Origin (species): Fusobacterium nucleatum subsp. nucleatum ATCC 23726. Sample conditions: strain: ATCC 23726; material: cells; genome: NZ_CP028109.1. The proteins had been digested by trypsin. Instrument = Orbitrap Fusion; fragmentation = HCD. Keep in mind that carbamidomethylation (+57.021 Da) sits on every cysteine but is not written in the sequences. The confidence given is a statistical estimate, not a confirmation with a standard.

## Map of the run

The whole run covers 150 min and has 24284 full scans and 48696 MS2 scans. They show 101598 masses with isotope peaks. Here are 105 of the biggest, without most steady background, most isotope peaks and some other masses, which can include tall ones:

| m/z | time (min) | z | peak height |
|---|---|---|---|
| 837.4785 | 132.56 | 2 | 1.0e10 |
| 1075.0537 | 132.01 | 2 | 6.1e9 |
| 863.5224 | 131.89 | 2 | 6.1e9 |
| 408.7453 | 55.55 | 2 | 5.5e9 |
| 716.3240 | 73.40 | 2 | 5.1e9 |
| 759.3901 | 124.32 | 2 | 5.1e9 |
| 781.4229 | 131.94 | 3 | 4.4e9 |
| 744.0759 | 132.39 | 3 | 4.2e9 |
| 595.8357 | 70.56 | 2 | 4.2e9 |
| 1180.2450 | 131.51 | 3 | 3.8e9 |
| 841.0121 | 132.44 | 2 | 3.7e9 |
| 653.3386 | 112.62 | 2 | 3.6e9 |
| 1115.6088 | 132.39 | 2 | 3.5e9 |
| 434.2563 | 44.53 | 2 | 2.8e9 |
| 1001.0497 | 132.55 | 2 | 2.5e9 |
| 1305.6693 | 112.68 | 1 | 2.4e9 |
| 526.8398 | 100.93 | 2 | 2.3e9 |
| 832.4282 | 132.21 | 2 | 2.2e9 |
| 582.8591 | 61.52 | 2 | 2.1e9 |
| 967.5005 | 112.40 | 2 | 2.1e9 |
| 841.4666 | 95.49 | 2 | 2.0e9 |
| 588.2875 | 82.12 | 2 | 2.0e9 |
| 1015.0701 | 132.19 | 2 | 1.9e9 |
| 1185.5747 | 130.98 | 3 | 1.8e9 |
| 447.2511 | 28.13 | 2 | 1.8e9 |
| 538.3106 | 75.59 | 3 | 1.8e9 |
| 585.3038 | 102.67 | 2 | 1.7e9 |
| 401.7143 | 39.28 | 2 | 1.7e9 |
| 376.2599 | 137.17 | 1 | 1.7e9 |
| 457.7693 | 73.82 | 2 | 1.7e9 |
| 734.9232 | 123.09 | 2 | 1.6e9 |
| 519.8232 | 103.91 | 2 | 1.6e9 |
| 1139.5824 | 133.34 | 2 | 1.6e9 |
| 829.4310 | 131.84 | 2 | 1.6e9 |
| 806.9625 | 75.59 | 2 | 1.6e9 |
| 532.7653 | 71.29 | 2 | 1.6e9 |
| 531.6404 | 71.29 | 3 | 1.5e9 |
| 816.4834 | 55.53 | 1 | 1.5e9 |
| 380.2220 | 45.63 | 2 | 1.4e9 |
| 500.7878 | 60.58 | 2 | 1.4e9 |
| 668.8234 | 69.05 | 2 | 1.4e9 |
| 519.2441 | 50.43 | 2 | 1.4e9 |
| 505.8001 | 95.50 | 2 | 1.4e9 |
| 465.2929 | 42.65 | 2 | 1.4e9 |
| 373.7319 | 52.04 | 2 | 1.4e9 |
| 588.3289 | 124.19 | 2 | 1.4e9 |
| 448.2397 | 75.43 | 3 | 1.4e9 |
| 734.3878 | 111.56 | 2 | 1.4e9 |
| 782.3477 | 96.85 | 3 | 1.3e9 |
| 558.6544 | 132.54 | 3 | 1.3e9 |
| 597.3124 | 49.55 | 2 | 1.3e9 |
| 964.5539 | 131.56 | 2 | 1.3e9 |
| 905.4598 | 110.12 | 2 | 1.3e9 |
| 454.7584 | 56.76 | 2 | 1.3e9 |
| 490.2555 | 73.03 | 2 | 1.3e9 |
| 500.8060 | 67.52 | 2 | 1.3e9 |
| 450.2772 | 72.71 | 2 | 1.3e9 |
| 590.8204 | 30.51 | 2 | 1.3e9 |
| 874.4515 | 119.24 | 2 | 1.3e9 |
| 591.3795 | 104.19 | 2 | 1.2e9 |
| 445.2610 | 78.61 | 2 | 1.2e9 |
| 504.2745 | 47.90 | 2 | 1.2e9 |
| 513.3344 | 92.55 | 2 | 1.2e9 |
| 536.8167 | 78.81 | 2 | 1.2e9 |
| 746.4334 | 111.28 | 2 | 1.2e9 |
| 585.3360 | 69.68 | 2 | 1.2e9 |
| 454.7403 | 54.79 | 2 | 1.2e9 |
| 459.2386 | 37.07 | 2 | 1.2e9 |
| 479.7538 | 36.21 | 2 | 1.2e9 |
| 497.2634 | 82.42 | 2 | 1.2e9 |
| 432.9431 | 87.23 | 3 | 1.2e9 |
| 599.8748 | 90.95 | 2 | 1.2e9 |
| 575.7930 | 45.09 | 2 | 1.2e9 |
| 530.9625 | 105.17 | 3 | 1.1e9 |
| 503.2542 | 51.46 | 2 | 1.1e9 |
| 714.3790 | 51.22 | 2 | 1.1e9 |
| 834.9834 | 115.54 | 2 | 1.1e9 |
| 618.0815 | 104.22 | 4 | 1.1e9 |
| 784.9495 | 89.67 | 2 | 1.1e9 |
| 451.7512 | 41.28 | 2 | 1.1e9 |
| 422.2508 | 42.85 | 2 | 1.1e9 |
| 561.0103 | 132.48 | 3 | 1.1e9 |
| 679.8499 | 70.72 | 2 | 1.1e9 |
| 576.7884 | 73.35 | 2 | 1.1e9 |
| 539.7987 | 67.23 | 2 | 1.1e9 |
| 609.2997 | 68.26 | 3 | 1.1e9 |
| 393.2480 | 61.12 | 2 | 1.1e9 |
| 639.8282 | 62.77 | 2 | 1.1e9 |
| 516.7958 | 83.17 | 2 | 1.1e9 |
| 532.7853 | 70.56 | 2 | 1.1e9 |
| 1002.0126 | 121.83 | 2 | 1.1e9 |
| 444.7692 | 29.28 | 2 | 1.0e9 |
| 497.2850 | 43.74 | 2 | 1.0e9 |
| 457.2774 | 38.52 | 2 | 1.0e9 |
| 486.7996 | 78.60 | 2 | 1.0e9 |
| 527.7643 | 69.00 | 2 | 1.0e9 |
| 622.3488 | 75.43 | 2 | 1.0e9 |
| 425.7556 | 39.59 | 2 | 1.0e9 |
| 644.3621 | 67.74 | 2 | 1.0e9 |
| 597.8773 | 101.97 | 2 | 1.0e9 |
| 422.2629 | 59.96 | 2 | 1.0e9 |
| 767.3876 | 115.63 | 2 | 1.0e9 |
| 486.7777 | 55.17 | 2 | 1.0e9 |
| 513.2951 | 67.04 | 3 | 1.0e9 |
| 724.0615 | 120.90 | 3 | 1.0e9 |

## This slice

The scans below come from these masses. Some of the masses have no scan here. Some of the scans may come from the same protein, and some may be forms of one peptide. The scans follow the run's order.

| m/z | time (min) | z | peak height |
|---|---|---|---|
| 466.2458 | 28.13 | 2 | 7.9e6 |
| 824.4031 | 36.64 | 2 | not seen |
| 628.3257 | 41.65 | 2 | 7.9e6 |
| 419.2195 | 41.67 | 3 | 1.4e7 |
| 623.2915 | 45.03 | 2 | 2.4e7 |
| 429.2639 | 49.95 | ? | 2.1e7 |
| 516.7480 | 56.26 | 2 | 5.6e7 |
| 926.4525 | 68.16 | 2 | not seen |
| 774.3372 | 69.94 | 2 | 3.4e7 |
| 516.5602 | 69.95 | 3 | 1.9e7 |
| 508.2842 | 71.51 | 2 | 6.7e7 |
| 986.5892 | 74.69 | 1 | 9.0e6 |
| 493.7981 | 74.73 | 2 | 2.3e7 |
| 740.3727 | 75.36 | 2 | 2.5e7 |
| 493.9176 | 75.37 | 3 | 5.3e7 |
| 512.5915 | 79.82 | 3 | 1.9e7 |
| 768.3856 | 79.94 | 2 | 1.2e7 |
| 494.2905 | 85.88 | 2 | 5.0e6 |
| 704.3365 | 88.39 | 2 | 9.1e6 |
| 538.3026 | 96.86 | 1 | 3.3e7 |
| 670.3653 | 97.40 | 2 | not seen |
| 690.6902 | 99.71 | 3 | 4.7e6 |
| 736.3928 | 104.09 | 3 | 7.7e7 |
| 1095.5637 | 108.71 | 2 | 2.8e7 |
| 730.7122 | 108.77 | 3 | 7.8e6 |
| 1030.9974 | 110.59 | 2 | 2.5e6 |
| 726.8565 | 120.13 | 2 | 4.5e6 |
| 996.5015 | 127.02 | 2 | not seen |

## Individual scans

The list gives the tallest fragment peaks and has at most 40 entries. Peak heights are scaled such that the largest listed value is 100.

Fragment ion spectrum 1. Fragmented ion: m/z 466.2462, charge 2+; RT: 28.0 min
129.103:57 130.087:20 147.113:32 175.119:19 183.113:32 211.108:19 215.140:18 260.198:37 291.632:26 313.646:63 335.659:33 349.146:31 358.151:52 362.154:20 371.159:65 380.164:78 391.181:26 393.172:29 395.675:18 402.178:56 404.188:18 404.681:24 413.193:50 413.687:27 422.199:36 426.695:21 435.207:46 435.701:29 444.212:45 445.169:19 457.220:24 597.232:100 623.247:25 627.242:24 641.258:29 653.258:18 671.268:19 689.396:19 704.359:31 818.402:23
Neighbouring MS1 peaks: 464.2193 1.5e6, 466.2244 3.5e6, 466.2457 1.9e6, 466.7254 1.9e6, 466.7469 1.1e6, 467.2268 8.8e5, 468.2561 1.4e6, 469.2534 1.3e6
Putative peptide: LNSNQDLK, probability 0.90
Explained peaks: y1-H2O 129.103; y1-NH3 130.087; y1 147.113; b2-NH3 211.108; y2 260.198; y6 704.359; y7 818.402

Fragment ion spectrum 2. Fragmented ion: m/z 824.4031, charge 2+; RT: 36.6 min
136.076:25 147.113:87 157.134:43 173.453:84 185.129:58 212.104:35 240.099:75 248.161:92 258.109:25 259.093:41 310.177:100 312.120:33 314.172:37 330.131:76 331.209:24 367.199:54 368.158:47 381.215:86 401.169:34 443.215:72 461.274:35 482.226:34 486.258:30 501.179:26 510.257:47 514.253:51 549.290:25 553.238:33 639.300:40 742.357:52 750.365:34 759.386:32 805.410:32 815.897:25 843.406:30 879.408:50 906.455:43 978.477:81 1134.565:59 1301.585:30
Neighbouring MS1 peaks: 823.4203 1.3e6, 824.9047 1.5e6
Putative peptide: KPNCEITTQDNVTK, probability 0.90
Explained peaks: y1 147.113; y2 248.161; y4 461.274; int(PNCE) 501.179; b6 742.357; y7 805.410; prec-NH3^2 815.897; b7 843.406; y8 906.455; b11 1301.585
Another precursor seems to contribute: EQQQGVVENSSSVEK, charge 2, m/z 824.39; its peaks: b2 258.109; y5 549.290; y7 750.365; y8 879.408; y9 978.477; y11 1134.565

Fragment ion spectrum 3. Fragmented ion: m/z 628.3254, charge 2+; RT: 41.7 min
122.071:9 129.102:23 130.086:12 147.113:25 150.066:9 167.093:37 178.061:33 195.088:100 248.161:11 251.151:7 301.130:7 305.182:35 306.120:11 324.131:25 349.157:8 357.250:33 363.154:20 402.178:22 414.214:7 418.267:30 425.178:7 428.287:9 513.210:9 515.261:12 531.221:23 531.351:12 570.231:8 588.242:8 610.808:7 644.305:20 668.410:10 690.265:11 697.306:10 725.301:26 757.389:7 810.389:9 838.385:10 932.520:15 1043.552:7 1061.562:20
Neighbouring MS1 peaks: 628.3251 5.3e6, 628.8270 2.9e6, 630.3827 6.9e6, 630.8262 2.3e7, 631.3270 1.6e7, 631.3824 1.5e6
Putative peptide: GHETYHIIGTK, probability 0.99
Explained peaks: y1-H2O 129.102; y1-NH3 130.086; y1 147.113; a2 167.093; b2 195.088; y2 248.161; int(HI) 251.151; int(YH) 301.130; y3 305.182; b3-H2O 306.120; b3 324.131; b6^2 363.154; int(TYH) 402.178; int(YHI) 414.214; y4 418.267; b4 425.178; int(TYHI) 515.261; int(HETY) 531.221; y5 531.351; b5-H2O 570.231; b5 588.242; y6 668.410; a6 697.306; b6 725.301; a7 810.389; b7 838.385; y8 932.520; y9-H2O 1043.552; y9 1061.562

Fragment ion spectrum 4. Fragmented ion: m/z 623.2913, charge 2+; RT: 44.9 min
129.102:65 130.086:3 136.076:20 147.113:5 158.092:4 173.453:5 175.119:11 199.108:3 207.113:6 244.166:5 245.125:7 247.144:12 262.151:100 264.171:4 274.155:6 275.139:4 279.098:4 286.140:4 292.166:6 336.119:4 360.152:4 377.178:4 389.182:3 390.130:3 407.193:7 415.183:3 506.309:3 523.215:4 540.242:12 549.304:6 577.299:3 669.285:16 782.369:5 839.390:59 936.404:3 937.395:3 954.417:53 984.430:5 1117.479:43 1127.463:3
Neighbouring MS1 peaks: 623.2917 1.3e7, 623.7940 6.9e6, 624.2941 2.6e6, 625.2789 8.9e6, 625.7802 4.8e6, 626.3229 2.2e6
Putative peptide: KYDGIEYDSR, probability 0.99
Explained peaks: Y immonium 136.076; y1-NH3 158.092; y1 175.119; y2-NH3 245.125; y2 262.151; a2 264.171; b2-H2O 274.155; b2-NH3 275.139; int(YD) 279.098; int(DGI) 286.140; b2 292.166; int(YDG) 336.119; y3-NH3 360.152; y3 377.178; b3-H2O 389.182; b3 407.193; int(DGIE) 415.183; y4-NH3 523.215; y4 540.242; a5 549.304; b5 577.299; y5 669.285; y6 782.369; y7 839.390; y8-H2O 936.404; y8-NH3 937.395; y8 954.417; b8 984.430; y9 1117.479

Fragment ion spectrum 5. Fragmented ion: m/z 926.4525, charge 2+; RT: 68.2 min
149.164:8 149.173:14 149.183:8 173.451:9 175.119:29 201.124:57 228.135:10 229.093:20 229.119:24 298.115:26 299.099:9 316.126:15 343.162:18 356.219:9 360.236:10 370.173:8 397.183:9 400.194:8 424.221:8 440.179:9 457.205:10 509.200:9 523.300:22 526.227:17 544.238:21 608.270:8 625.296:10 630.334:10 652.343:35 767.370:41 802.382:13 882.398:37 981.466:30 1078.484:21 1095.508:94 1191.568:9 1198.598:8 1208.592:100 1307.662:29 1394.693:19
Putative peptide: DINNSVINVDDEYGKR selected as M+1, probability 0.99
Explained peaks: y1 175.119; a2 201.124; int(IN) 228.135; int(NN) 229.093; b2 229.119; int(NNS-H2O) 298.115; int(NNS) 316.126; b3 343.162; y3 360.236; b4-NH3 440.179; b4 457.205; y4 523.300; b5-H2O 526.227; b5 544.238; b6-H2O 625.296; y5 652.343; y6 767.370; y7 882.398; y8 981.466; y9-NH3 1078.484; y9 1095.508; y10-NH3 1191.568; y10 1208.592; y11 1307.662; y12 1394.693

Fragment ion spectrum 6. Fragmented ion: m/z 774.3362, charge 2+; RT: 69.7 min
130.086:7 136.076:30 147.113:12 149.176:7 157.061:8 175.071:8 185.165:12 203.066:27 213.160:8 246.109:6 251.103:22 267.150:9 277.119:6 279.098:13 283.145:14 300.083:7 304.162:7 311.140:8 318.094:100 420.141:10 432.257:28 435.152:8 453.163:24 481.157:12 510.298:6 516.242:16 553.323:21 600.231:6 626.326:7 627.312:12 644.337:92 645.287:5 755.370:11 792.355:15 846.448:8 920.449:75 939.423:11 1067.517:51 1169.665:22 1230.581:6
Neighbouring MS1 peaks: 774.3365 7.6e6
Putative peptide: SDDYFFEPDREK, probability 0.99
Explained peaks: y1-NH3 130.086; Y immonium 136.076; y1 147.113; a2 175.071; b2 203.066; int(DY-CO) 251.103; int(FE) 277.119; int(DY) 279.098; int(YF-CO) 283.145; b3-H2O 300.083; int(YF) 311.140; b3 318.094; y3 432.257; a4 453.163; b4 481.157; y5-H2O 626.326; y5-NH3 627.312; y5 644.337; y6-H2O 755.370; y7 920.449; y8 1067.517; y9 1230.581

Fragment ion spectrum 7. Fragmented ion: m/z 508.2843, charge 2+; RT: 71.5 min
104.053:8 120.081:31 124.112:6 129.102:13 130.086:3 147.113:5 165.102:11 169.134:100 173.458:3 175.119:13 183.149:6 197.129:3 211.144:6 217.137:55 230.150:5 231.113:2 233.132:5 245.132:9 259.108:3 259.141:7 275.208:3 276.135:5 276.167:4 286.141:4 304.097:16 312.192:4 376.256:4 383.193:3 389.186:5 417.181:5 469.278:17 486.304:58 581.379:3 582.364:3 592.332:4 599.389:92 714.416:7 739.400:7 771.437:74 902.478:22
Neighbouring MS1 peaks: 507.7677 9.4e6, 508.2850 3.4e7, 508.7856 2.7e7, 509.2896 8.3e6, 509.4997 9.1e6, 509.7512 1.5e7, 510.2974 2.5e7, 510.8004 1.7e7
Putative peptide: LMGDIPITR, probability 0.99
Explained peaks: M immonium 104.053; y1 175.119; int(IP-CO) 183.149; int(IP) 211.144; a2 217.137; b2 245.132; y2-NH3 259.141; y2 276.167; int(GDI) 286.141; int(MGD) 304.097; int(PIT) 312.192; int(GDIP) 383.193; a4 389.186; b4 417.181; y4-NH3 469.278; y4 486.304; y5-H2O 581.379; y5-NH3 582.364; y5 599.389; y6 714.416; y7 771.437; y8 902.478

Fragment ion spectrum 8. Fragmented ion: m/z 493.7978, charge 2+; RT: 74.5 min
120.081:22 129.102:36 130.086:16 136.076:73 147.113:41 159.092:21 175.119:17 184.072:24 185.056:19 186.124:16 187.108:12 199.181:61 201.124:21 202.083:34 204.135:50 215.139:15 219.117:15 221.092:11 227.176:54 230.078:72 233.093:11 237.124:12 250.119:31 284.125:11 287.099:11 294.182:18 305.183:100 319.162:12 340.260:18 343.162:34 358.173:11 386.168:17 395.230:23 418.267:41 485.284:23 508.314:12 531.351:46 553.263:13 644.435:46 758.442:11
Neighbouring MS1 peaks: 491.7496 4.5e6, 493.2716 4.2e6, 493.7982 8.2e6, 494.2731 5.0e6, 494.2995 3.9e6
Putative peptide: NDIILITGK, probability 0.99
Explained peaks: y1-H2O 129.102; y1-NH3 130.086; y1 147.113; y2-H2O 186.124; y2-NH3 187.108; int(II-CO) 199.181; y4-NH3^2 201.124; a2 202.083; y2 204.135; int(IT) 215.139; int(II) 227.176; b2 230.078; y3 305.183; int(IIL) 340.260; b3 343.162; y4 418.267; prec-NH3^2 485.284; y5 531.351; y6 644.435

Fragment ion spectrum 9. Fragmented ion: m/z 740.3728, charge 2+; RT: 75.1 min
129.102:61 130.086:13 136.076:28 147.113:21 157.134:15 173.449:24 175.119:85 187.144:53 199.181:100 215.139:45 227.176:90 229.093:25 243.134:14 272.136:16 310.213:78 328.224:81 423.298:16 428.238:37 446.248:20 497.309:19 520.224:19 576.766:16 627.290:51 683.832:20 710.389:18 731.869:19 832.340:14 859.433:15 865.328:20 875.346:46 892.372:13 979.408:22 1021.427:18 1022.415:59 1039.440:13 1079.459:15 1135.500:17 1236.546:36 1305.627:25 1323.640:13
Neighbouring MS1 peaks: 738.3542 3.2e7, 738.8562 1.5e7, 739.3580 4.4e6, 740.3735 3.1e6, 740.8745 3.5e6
Putative peptide: IITIFGCGGDRDR, probability 0.99
Explained peaks: y1 175.119; int(IT-CO) 187.144; a2 199.181; int(IT) 215.139; b2 227.176; y2-H2O 272.136; b3-H2O 310.213; b3 328.224; b4-H2O 423.298; y3-H2O 428.238; y3 446.248; y9^2 520.224; y10^2 576.766; y11^2 627.290; y12^2 683.832; y8-NH3 875.346; y8 892.372; y9-H2O 1021.427; y9-NH3 1022.415; y9 1039.440; y10-NH3 1135.500; y11-NH3 1236.546; b12 1305.627

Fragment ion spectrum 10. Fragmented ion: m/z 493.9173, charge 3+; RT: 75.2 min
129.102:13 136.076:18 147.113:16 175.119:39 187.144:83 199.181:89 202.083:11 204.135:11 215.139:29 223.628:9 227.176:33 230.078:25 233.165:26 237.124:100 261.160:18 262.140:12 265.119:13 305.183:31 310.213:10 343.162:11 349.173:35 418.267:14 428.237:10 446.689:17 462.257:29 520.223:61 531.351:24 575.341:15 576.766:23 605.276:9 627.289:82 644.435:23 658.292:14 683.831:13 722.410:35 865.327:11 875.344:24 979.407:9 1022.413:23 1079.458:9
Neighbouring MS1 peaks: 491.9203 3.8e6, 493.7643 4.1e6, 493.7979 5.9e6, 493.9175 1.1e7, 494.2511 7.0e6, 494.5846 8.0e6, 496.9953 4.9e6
The same neutral mass as scan 9, in a different charge state and at about the same time. Recurring here: scan 9's b2, y1, y9^2, y10^2, y11^2 and y12^2.
Putative peptide: IITIFGCGGDRDR, probability 0.99
Explained peaks: y1 175.119; int(IT-CO) 187.144; a2 199.181; int(IT) 215.139; y3^2 223.628; b2 227.176; int(GGD) 230.078; int(IF-CO) 233.165; int(IF) 261.160; b3-H2O 310.213; y3-H2O 428.237; y8^2 446.689; y9^2 520.223; y10^2 576.766; y11^2 627.289; y6-NH3 658.292; y12^2 683.831; y8-NH3 875.344; y9-NH3 1022.413

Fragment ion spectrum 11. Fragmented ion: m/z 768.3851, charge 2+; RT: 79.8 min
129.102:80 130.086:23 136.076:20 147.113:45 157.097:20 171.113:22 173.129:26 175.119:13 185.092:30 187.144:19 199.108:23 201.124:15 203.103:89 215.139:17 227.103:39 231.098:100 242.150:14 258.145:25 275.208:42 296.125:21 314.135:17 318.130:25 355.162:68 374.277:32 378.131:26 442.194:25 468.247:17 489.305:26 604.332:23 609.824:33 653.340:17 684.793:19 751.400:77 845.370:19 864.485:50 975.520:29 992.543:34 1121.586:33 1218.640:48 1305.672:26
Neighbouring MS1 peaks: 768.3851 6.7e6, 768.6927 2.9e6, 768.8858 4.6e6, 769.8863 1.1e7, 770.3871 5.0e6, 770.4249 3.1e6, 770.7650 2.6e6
Putative peptide: TESPEQIFDDVKK, probability 0.99
Explained peaks: y1-H2O 129.102; y1-NH3 130.086; y1 147.113; int(SP-CO) 157.097; int(SP) 185.092; int(PE-CO) 199.108; a2 203.103; int(PE) 227.103; b2 231.098; int(QI) 242.150; y2 275.208; int(ESP-H2O) 296.125; int(ESP) 314.135; b3 318.130; int(PEQ) 355.162; y3 374.277; int(FDD) 378.131; int(SPEQ) 442.194; int(PEQI) 468.247; y4 489.305; y5 604.332; y10^2 609.824; y11^2 653.340; y6 751.400; y7 864.485; y8-NH3 975.520; y8 992.543; y9 1121.586; y10 1218.640; y11 1305.672

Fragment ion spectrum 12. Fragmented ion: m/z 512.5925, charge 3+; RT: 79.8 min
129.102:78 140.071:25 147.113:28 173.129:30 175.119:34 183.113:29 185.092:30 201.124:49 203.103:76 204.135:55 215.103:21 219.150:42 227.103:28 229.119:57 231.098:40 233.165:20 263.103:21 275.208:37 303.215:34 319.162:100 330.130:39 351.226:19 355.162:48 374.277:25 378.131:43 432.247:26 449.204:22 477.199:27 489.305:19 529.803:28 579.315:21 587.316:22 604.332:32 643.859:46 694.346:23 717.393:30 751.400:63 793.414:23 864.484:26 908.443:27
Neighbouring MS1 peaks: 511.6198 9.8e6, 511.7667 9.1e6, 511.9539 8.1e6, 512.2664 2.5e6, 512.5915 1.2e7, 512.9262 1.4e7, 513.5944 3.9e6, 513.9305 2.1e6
Same neutral mass as scan 11, in a different charge state and at about the same time. The peaks in common include that scan's b2, y1, y2, y3, y4, y5, y6 and y7.
Putative peptide: TESPEQIFDDVKK, probability 0.99
Explained peaks: y1-H2O 129.102; y1 147.113; a2 203.103; b2 231.098; y2 275.208; int(DDV) 330.130; int(PEQ) 355.162; y3 374.277; int(FDD) 378.131; int(FDDV) 477.199; y4 489.305; y5 604.332; y6 751.400; y7 864.484

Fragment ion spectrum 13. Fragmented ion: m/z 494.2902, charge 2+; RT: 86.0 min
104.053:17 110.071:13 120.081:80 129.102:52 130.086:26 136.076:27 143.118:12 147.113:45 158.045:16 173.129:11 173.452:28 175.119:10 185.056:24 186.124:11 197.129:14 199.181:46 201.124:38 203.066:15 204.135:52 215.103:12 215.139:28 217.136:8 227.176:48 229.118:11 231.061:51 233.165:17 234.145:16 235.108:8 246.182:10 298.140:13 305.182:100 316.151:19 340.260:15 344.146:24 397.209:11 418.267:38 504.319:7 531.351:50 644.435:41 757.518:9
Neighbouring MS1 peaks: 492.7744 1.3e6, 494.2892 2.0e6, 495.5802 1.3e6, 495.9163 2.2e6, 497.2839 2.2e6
Against scan 8, the neutral mass is about 0.98 Da heavier. The peaks in common include scan 8's y1, y2, y3, y4, y5 and y6. Moved by the same mass: scan 8's b2 to 231.061, b3 to 344.146.
Putative peptide: N[+0.9840]DIILITGK, probability 0.98
Explained peaks: y1-H2O 129.102; y1-NH3 130.086; y1 147.113; y2-H2O 186.124; int(IT-H2O) 197.129; int(II-CO) 199.181; y4-NH3^2 201.124; a2 203.066; y2 204.135; int(IT) 215.139; int(II) 227.176; int(DI) 229.118; b2 231.061; y3 305.182; a3 316.151; int(IIL) 340.260; b3 344.146; y4 418.267; y5 531.351; y6 644.435; y7 757.518

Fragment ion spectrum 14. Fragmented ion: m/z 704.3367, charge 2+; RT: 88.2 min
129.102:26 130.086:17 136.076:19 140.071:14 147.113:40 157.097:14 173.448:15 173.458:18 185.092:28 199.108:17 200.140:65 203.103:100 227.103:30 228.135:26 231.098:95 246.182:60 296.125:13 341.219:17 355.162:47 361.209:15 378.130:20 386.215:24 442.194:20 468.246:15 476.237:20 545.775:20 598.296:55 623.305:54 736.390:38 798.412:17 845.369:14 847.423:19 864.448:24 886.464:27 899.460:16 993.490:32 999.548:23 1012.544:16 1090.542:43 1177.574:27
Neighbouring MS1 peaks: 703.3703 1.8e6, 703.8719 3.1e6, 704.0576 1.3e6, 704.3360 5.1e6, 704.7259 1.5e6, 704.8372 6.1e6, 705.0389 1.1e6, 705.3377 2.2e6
Compared with scan 11, the neutral mass is about 128.10 Da lighter. The peaks in common include that scan's b2 and y1. Shifted by that mass: scan 11's y3 to 246.182 (y2 here), y4 to 361.209 (y3 here), y5 to 476.237 (y4 here), y6 to 623.305 (y5 here), y7 to 736.390 (y6 here).
Putative peptide: TESPEQIFDDVK, probability 0.99
Explained peaks: y1-H2O 129.102; y1-NH3 130.086; y1 147.113; int(SP-CO) 157.097; int(SP) 185.092; int(PE-CO) 199.108; a2 203.103; int(PE) 227.103; b2 231.098; y2 246.182; int(PEQ) 355.162; y3 361.209; int(FDD) 378.130; int(SPEQ) 442.194; int(PEQI) 468.246; y4 476.237; y9^2 545.775; y5 623.305; y6 736.390; y7-NH3 847.423; y7 864.448; y8 993.490; y9 1090.542; y10 1177.574

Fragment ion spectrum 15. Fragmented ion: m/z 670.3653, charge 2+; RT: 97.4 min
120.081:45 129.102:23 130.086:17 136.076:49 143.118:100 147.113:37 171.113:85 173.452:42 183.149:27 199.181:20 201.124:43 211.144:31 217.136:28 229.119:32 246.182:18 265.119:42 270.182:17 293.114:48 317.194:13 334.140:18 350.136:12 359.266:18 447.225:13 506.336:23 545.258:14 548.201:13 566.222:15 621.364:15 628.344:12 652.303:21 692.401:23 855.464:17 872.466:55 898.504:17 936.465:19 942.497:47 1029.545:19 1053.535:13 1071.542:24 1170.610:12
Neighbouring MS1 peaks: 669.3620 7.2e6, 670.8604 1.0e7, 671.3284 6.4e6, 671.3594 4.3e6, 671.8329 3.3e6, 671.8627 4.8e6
Putative peptide: AVVQSYADFLVK, probability 0.99
Explained peaks: F immonium 120.081; y1-H2O 129.102; y1-NH3 130.086; Y immonium 136.076; a2 143.118; y1 147.113; b2 171.113; y2 246.182; b3 270.182; int(ADF) 334.140; int(YAD) 350.136; y3 359.266; int(ADFL) 447.225; y4 506.336; y5 621.364; y6 692.401; y7 855.464; y8 942.497; y9-NH3 1053.535

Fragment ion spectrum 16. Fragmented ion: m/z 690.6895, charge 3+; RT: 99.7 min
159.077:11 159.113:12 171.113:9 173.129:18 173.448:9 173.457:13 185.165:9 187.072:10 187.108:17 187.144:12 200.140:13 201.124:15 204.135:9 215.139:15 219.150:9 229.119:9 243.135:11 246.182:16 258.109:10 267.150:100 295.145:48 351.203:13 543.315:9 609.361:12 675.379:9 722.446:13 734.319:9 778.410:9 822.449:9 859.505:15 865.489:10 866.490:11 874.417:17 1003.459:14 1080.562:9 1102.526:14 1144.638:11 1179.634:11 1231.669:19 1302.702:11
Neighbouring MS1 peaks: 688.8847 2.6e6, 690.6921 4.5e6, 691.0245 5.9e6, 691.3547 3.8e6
Putative peptide: FFVSTGEASGDLHLSYLVK, probability 0.90
Explained peaks: int(TG) 159.077; int(VS-CO) 159.113; int(LS-CO) 173.129; int(GE) 187.072; int(VS) 187.108; int(LS) 201.124; int(DL) 229.119; y2 246.182; int(GEA) 258.109; a2 267.150; b2 295.145; y5 609.361; y6 722.446; y7 859.505; y10 1144.638; y11 1231.669; y12 1302.702

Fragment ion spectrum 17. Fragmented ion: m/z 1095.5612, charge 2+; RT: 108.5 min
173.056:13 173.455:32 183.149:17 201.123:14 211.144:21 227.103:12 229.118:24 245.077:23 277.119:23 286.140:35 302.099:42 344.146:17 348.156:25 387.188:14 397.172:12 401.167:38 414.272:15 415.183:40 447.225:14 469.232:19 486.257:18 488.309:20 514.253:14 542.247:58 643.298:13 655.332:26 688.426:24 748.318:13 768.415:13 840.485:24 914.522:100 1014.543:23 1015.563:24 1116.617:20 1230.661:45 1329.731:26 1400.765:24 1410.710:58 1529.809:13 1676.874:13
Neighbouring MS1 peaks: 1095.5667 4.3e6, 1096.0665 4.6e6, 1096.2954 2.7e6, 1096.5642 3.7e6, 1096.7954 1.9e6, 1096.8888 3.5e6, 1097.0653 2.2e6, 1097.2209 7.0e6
Putative peptide: IGDEVFEAVNTTPESLDLIK, probability 0.99
Explained peaks: int(GD) 173.056; int(SL) 201.123; int(PE) 227.103; int(EV) 229.118; int(DE) 245.077; int(FE) 277.119; b3 286.140; int(GDE) 302.099; int(DEV) 344.146; int(FEA) 348.156; a4 387.188; b4-H2O 397.172; int(GDEV) 401.167; b4 415.183; int(VFEA) 447.225; a5 486.257; y4 488.309; b5 514.253; int(PESLD) 542.247; int(PESLDL) 655.332; y6 688.426; y8 914.522; y9 1015.563; y10 1116.617; y11 1230.661; y12 1329.731; y13 1400.765; y14 1529.809; y15 1676.874

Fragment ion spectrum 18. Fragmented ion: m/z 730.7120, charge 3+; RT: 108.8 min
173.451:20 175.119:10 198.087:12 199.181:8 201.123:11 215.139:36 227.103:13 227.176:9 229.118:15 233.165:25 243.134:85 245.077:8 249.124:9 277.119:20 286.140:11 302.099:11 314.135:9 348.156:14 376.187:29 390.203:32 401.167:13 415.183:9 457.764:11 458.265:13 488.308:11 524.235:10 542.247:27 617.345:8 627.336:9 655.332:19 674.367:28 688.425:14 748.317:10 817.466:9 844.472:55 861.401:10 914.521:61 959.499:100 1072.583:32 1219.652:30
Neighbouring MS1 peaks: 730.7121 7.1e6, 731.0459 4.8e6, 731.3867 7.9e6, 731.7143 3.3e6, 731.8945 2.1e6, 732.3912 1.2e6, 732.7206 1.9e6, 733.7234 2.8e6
The same neutral mass as scan 17, at another charge and at about the same time. The peaks in common include that scan's b3, b4, y4, y6 and y8.
Putative peptide: IGDEVFEAVNTTPESLDLIK, probability 0.90
Explained peaks: b3 286.140; b4 415.183; y8^2 457.764; y4 488.308; y6 688.425; y7 817.466; b8 861.401; y8 914.521
Another precursor seems to contribute: IEFIDIGGPTMLR, charge 2, m/z 731.39; its peaks: y1 175.119; b2 243.134; b3 390.203; y5 617.345; y6 674.367; y8 844.472; y9 959.499; y10 1072.583; y11 1219.652

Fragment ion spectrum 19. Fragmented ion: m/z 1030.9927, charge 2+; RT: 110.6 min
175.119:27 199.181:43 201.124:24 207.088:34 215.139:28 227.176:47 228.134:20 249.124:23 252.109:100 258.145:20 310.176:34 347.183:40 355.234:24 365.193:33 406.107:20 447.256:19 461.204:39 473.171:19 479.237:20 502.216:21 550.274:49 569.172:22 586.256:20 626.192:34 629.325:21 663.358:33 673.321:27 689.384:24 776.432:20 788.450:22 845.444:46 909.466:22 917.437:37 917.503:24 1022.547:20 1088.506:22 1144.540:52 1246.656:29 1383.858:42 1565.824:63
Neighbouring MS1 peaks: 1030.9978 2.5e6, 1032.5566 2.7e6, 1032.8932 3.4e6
Putative peptide: HNINAIYFGNPFTDFYK, probability 0.90
Explained peaks: b2 252.109; y2 310.176; b3-H2O 347.183; b3 365.193; int(PFTD) 461.204; b4 479.237; b5 550.274; b6 663.358; y5 673.321; y7 917.437; y9 1088.506

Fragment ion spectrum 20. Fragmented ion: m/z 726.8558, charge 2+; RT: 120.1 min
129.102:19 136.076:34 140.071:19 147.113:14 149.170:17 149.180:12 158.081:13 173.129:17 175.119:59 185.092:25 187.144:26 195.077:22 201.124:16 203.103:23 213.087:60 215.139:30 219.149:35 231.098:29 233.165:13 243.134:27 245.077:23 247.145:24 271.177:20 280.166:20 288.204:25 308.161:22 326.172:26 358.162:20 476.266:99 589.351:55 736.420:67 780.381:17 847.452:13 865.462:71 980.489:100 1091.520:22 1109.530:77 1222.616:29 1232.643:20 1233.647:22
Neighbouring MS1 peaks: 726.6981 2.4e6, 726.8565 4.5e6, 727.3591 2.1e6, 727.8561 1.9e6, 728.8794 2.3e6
Putative peptide: ETLEDEFIGMIR, probability 0.99
Explained peaks: y1 175.119; int(TL-CO) 187.144; a2 203.103; b2-H2O 213.087; int(TL) 215.139; b2 231.098; int(LE) 243.134; int(ED) 245.077; y2-NH3 271.177; y2 288.204; b3-H2O 326.172; int(LED) 358.162; y4 476.266; y5 589.351; y6 736.420; y7-H2O 847.452; y7 865.462; y8 980.489; y9-H2O 1091.520; y9 1109.530; y10 1222.616

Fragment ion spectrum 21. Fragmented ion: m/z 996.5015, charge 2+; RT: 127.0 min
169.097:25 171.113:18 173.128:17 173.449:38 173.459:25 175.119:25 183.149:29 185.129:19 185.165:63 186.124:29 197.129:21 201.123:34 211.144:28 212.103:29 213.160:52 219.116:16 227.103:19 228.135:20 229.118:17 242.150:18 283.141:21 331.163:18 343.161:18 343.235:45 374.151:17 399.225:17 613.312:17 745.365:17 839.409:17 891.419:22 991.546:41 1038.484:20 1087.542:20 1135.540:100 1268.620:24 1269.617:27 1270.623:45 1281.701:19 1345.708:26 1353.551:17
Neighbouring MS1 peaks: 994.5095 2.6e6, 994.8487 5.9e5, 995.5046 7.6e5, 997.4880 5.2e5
Putative peptide: none found

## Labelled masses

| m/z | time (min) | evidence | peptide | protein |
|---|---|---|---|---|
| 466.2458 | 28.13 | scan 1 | LNSNQDLK | lpxB |
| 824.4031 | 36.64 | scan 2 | KPNCEITTQDNVTK | Metallo-beta-lactamase domain protein (D5REE1) |
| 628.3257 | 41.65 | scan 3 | GHETYHIIGTK | murE |
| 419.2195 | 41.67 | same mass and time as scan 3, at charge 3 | GHETYHIIGTK | murE |
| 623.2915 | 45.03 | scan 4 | KYDGIEYDSR | murE |
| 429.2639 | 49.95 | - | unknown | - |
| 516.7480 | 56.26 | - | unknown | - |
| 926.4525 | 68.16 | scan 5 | DINNSVINVDDEYGKR selected as M+1 | murE |
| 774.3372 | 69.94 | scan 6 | SDDYFFEPDREK | murE |
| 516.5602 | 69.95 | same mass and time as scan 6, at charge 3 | SDDYFFEPDREK | murE |
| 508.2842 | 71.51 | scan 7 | LMGDIPITR | murE |
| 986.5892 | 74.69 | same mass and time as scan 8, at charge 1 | NDIILITGK | murE |
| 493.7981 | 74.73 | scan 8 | NDIILITGK | murE |
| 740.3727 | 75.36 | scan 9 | IITIFGCGGDRDR | murE |
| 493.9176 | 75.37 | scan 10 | IITIFGCGGDRDR | murE |
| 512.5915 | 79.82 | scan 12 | TESPEQIFDDVKK | murE |
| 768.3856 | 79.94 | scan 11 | TESPEQIFDDVKK | murE |
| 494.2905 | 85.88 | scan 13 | N[+0.9840]DIILITGK | murE |
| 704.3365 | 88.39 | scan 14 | TESPEQIFDDVK | murE |
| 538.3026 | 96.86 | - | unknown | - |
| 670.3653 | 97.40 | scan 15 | AVVQSYADFLVK | a variant or close relative of lpxB |
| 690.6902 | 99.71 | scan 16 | FFVSTGEASGDLHLSYLVK | lpxB |
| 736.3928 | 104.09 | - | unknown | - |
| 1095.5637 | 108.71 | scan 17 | IGDEVFEAVNTTPESLDLIK | a variant or close relative of murE |
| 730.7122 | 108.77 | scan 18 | IGDEVFEAVNTTPESLDLIK | a variant or close relative of murE |
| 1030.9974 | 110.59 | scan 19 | HNINAIYFGNPFTDFYK | lpxB |
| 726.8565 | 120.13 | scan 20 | ETLEDEFIGMIR | Metallo-beta-lactamase domain protein (D5REE1) |
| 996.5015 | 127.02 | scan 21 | unknown | - |

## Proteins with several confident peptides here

- Scans 1, 15, 16 and 19: 4 peptides of Lipid-A-disaccharide synthase (lpxB, D5RAK6) or of its close relatives.
- Scans 2 and 20: 2 peptides of Metallo-beta-lactamase domain protein (HMPREF0397_1576, D5REE1). These scans cover residues 229-254 of its 260 residues.
- Scans 3, 4, 5, 6, 7, 8, 9, 10, 11, 12, 13, 14, 17 and 18: 10 peptides of UDP-N-acetylmuramoyl-L-alanyl-D-glutamate--2,6-diaminopimelate ligase (murE, Q8R635) or of its close relatives.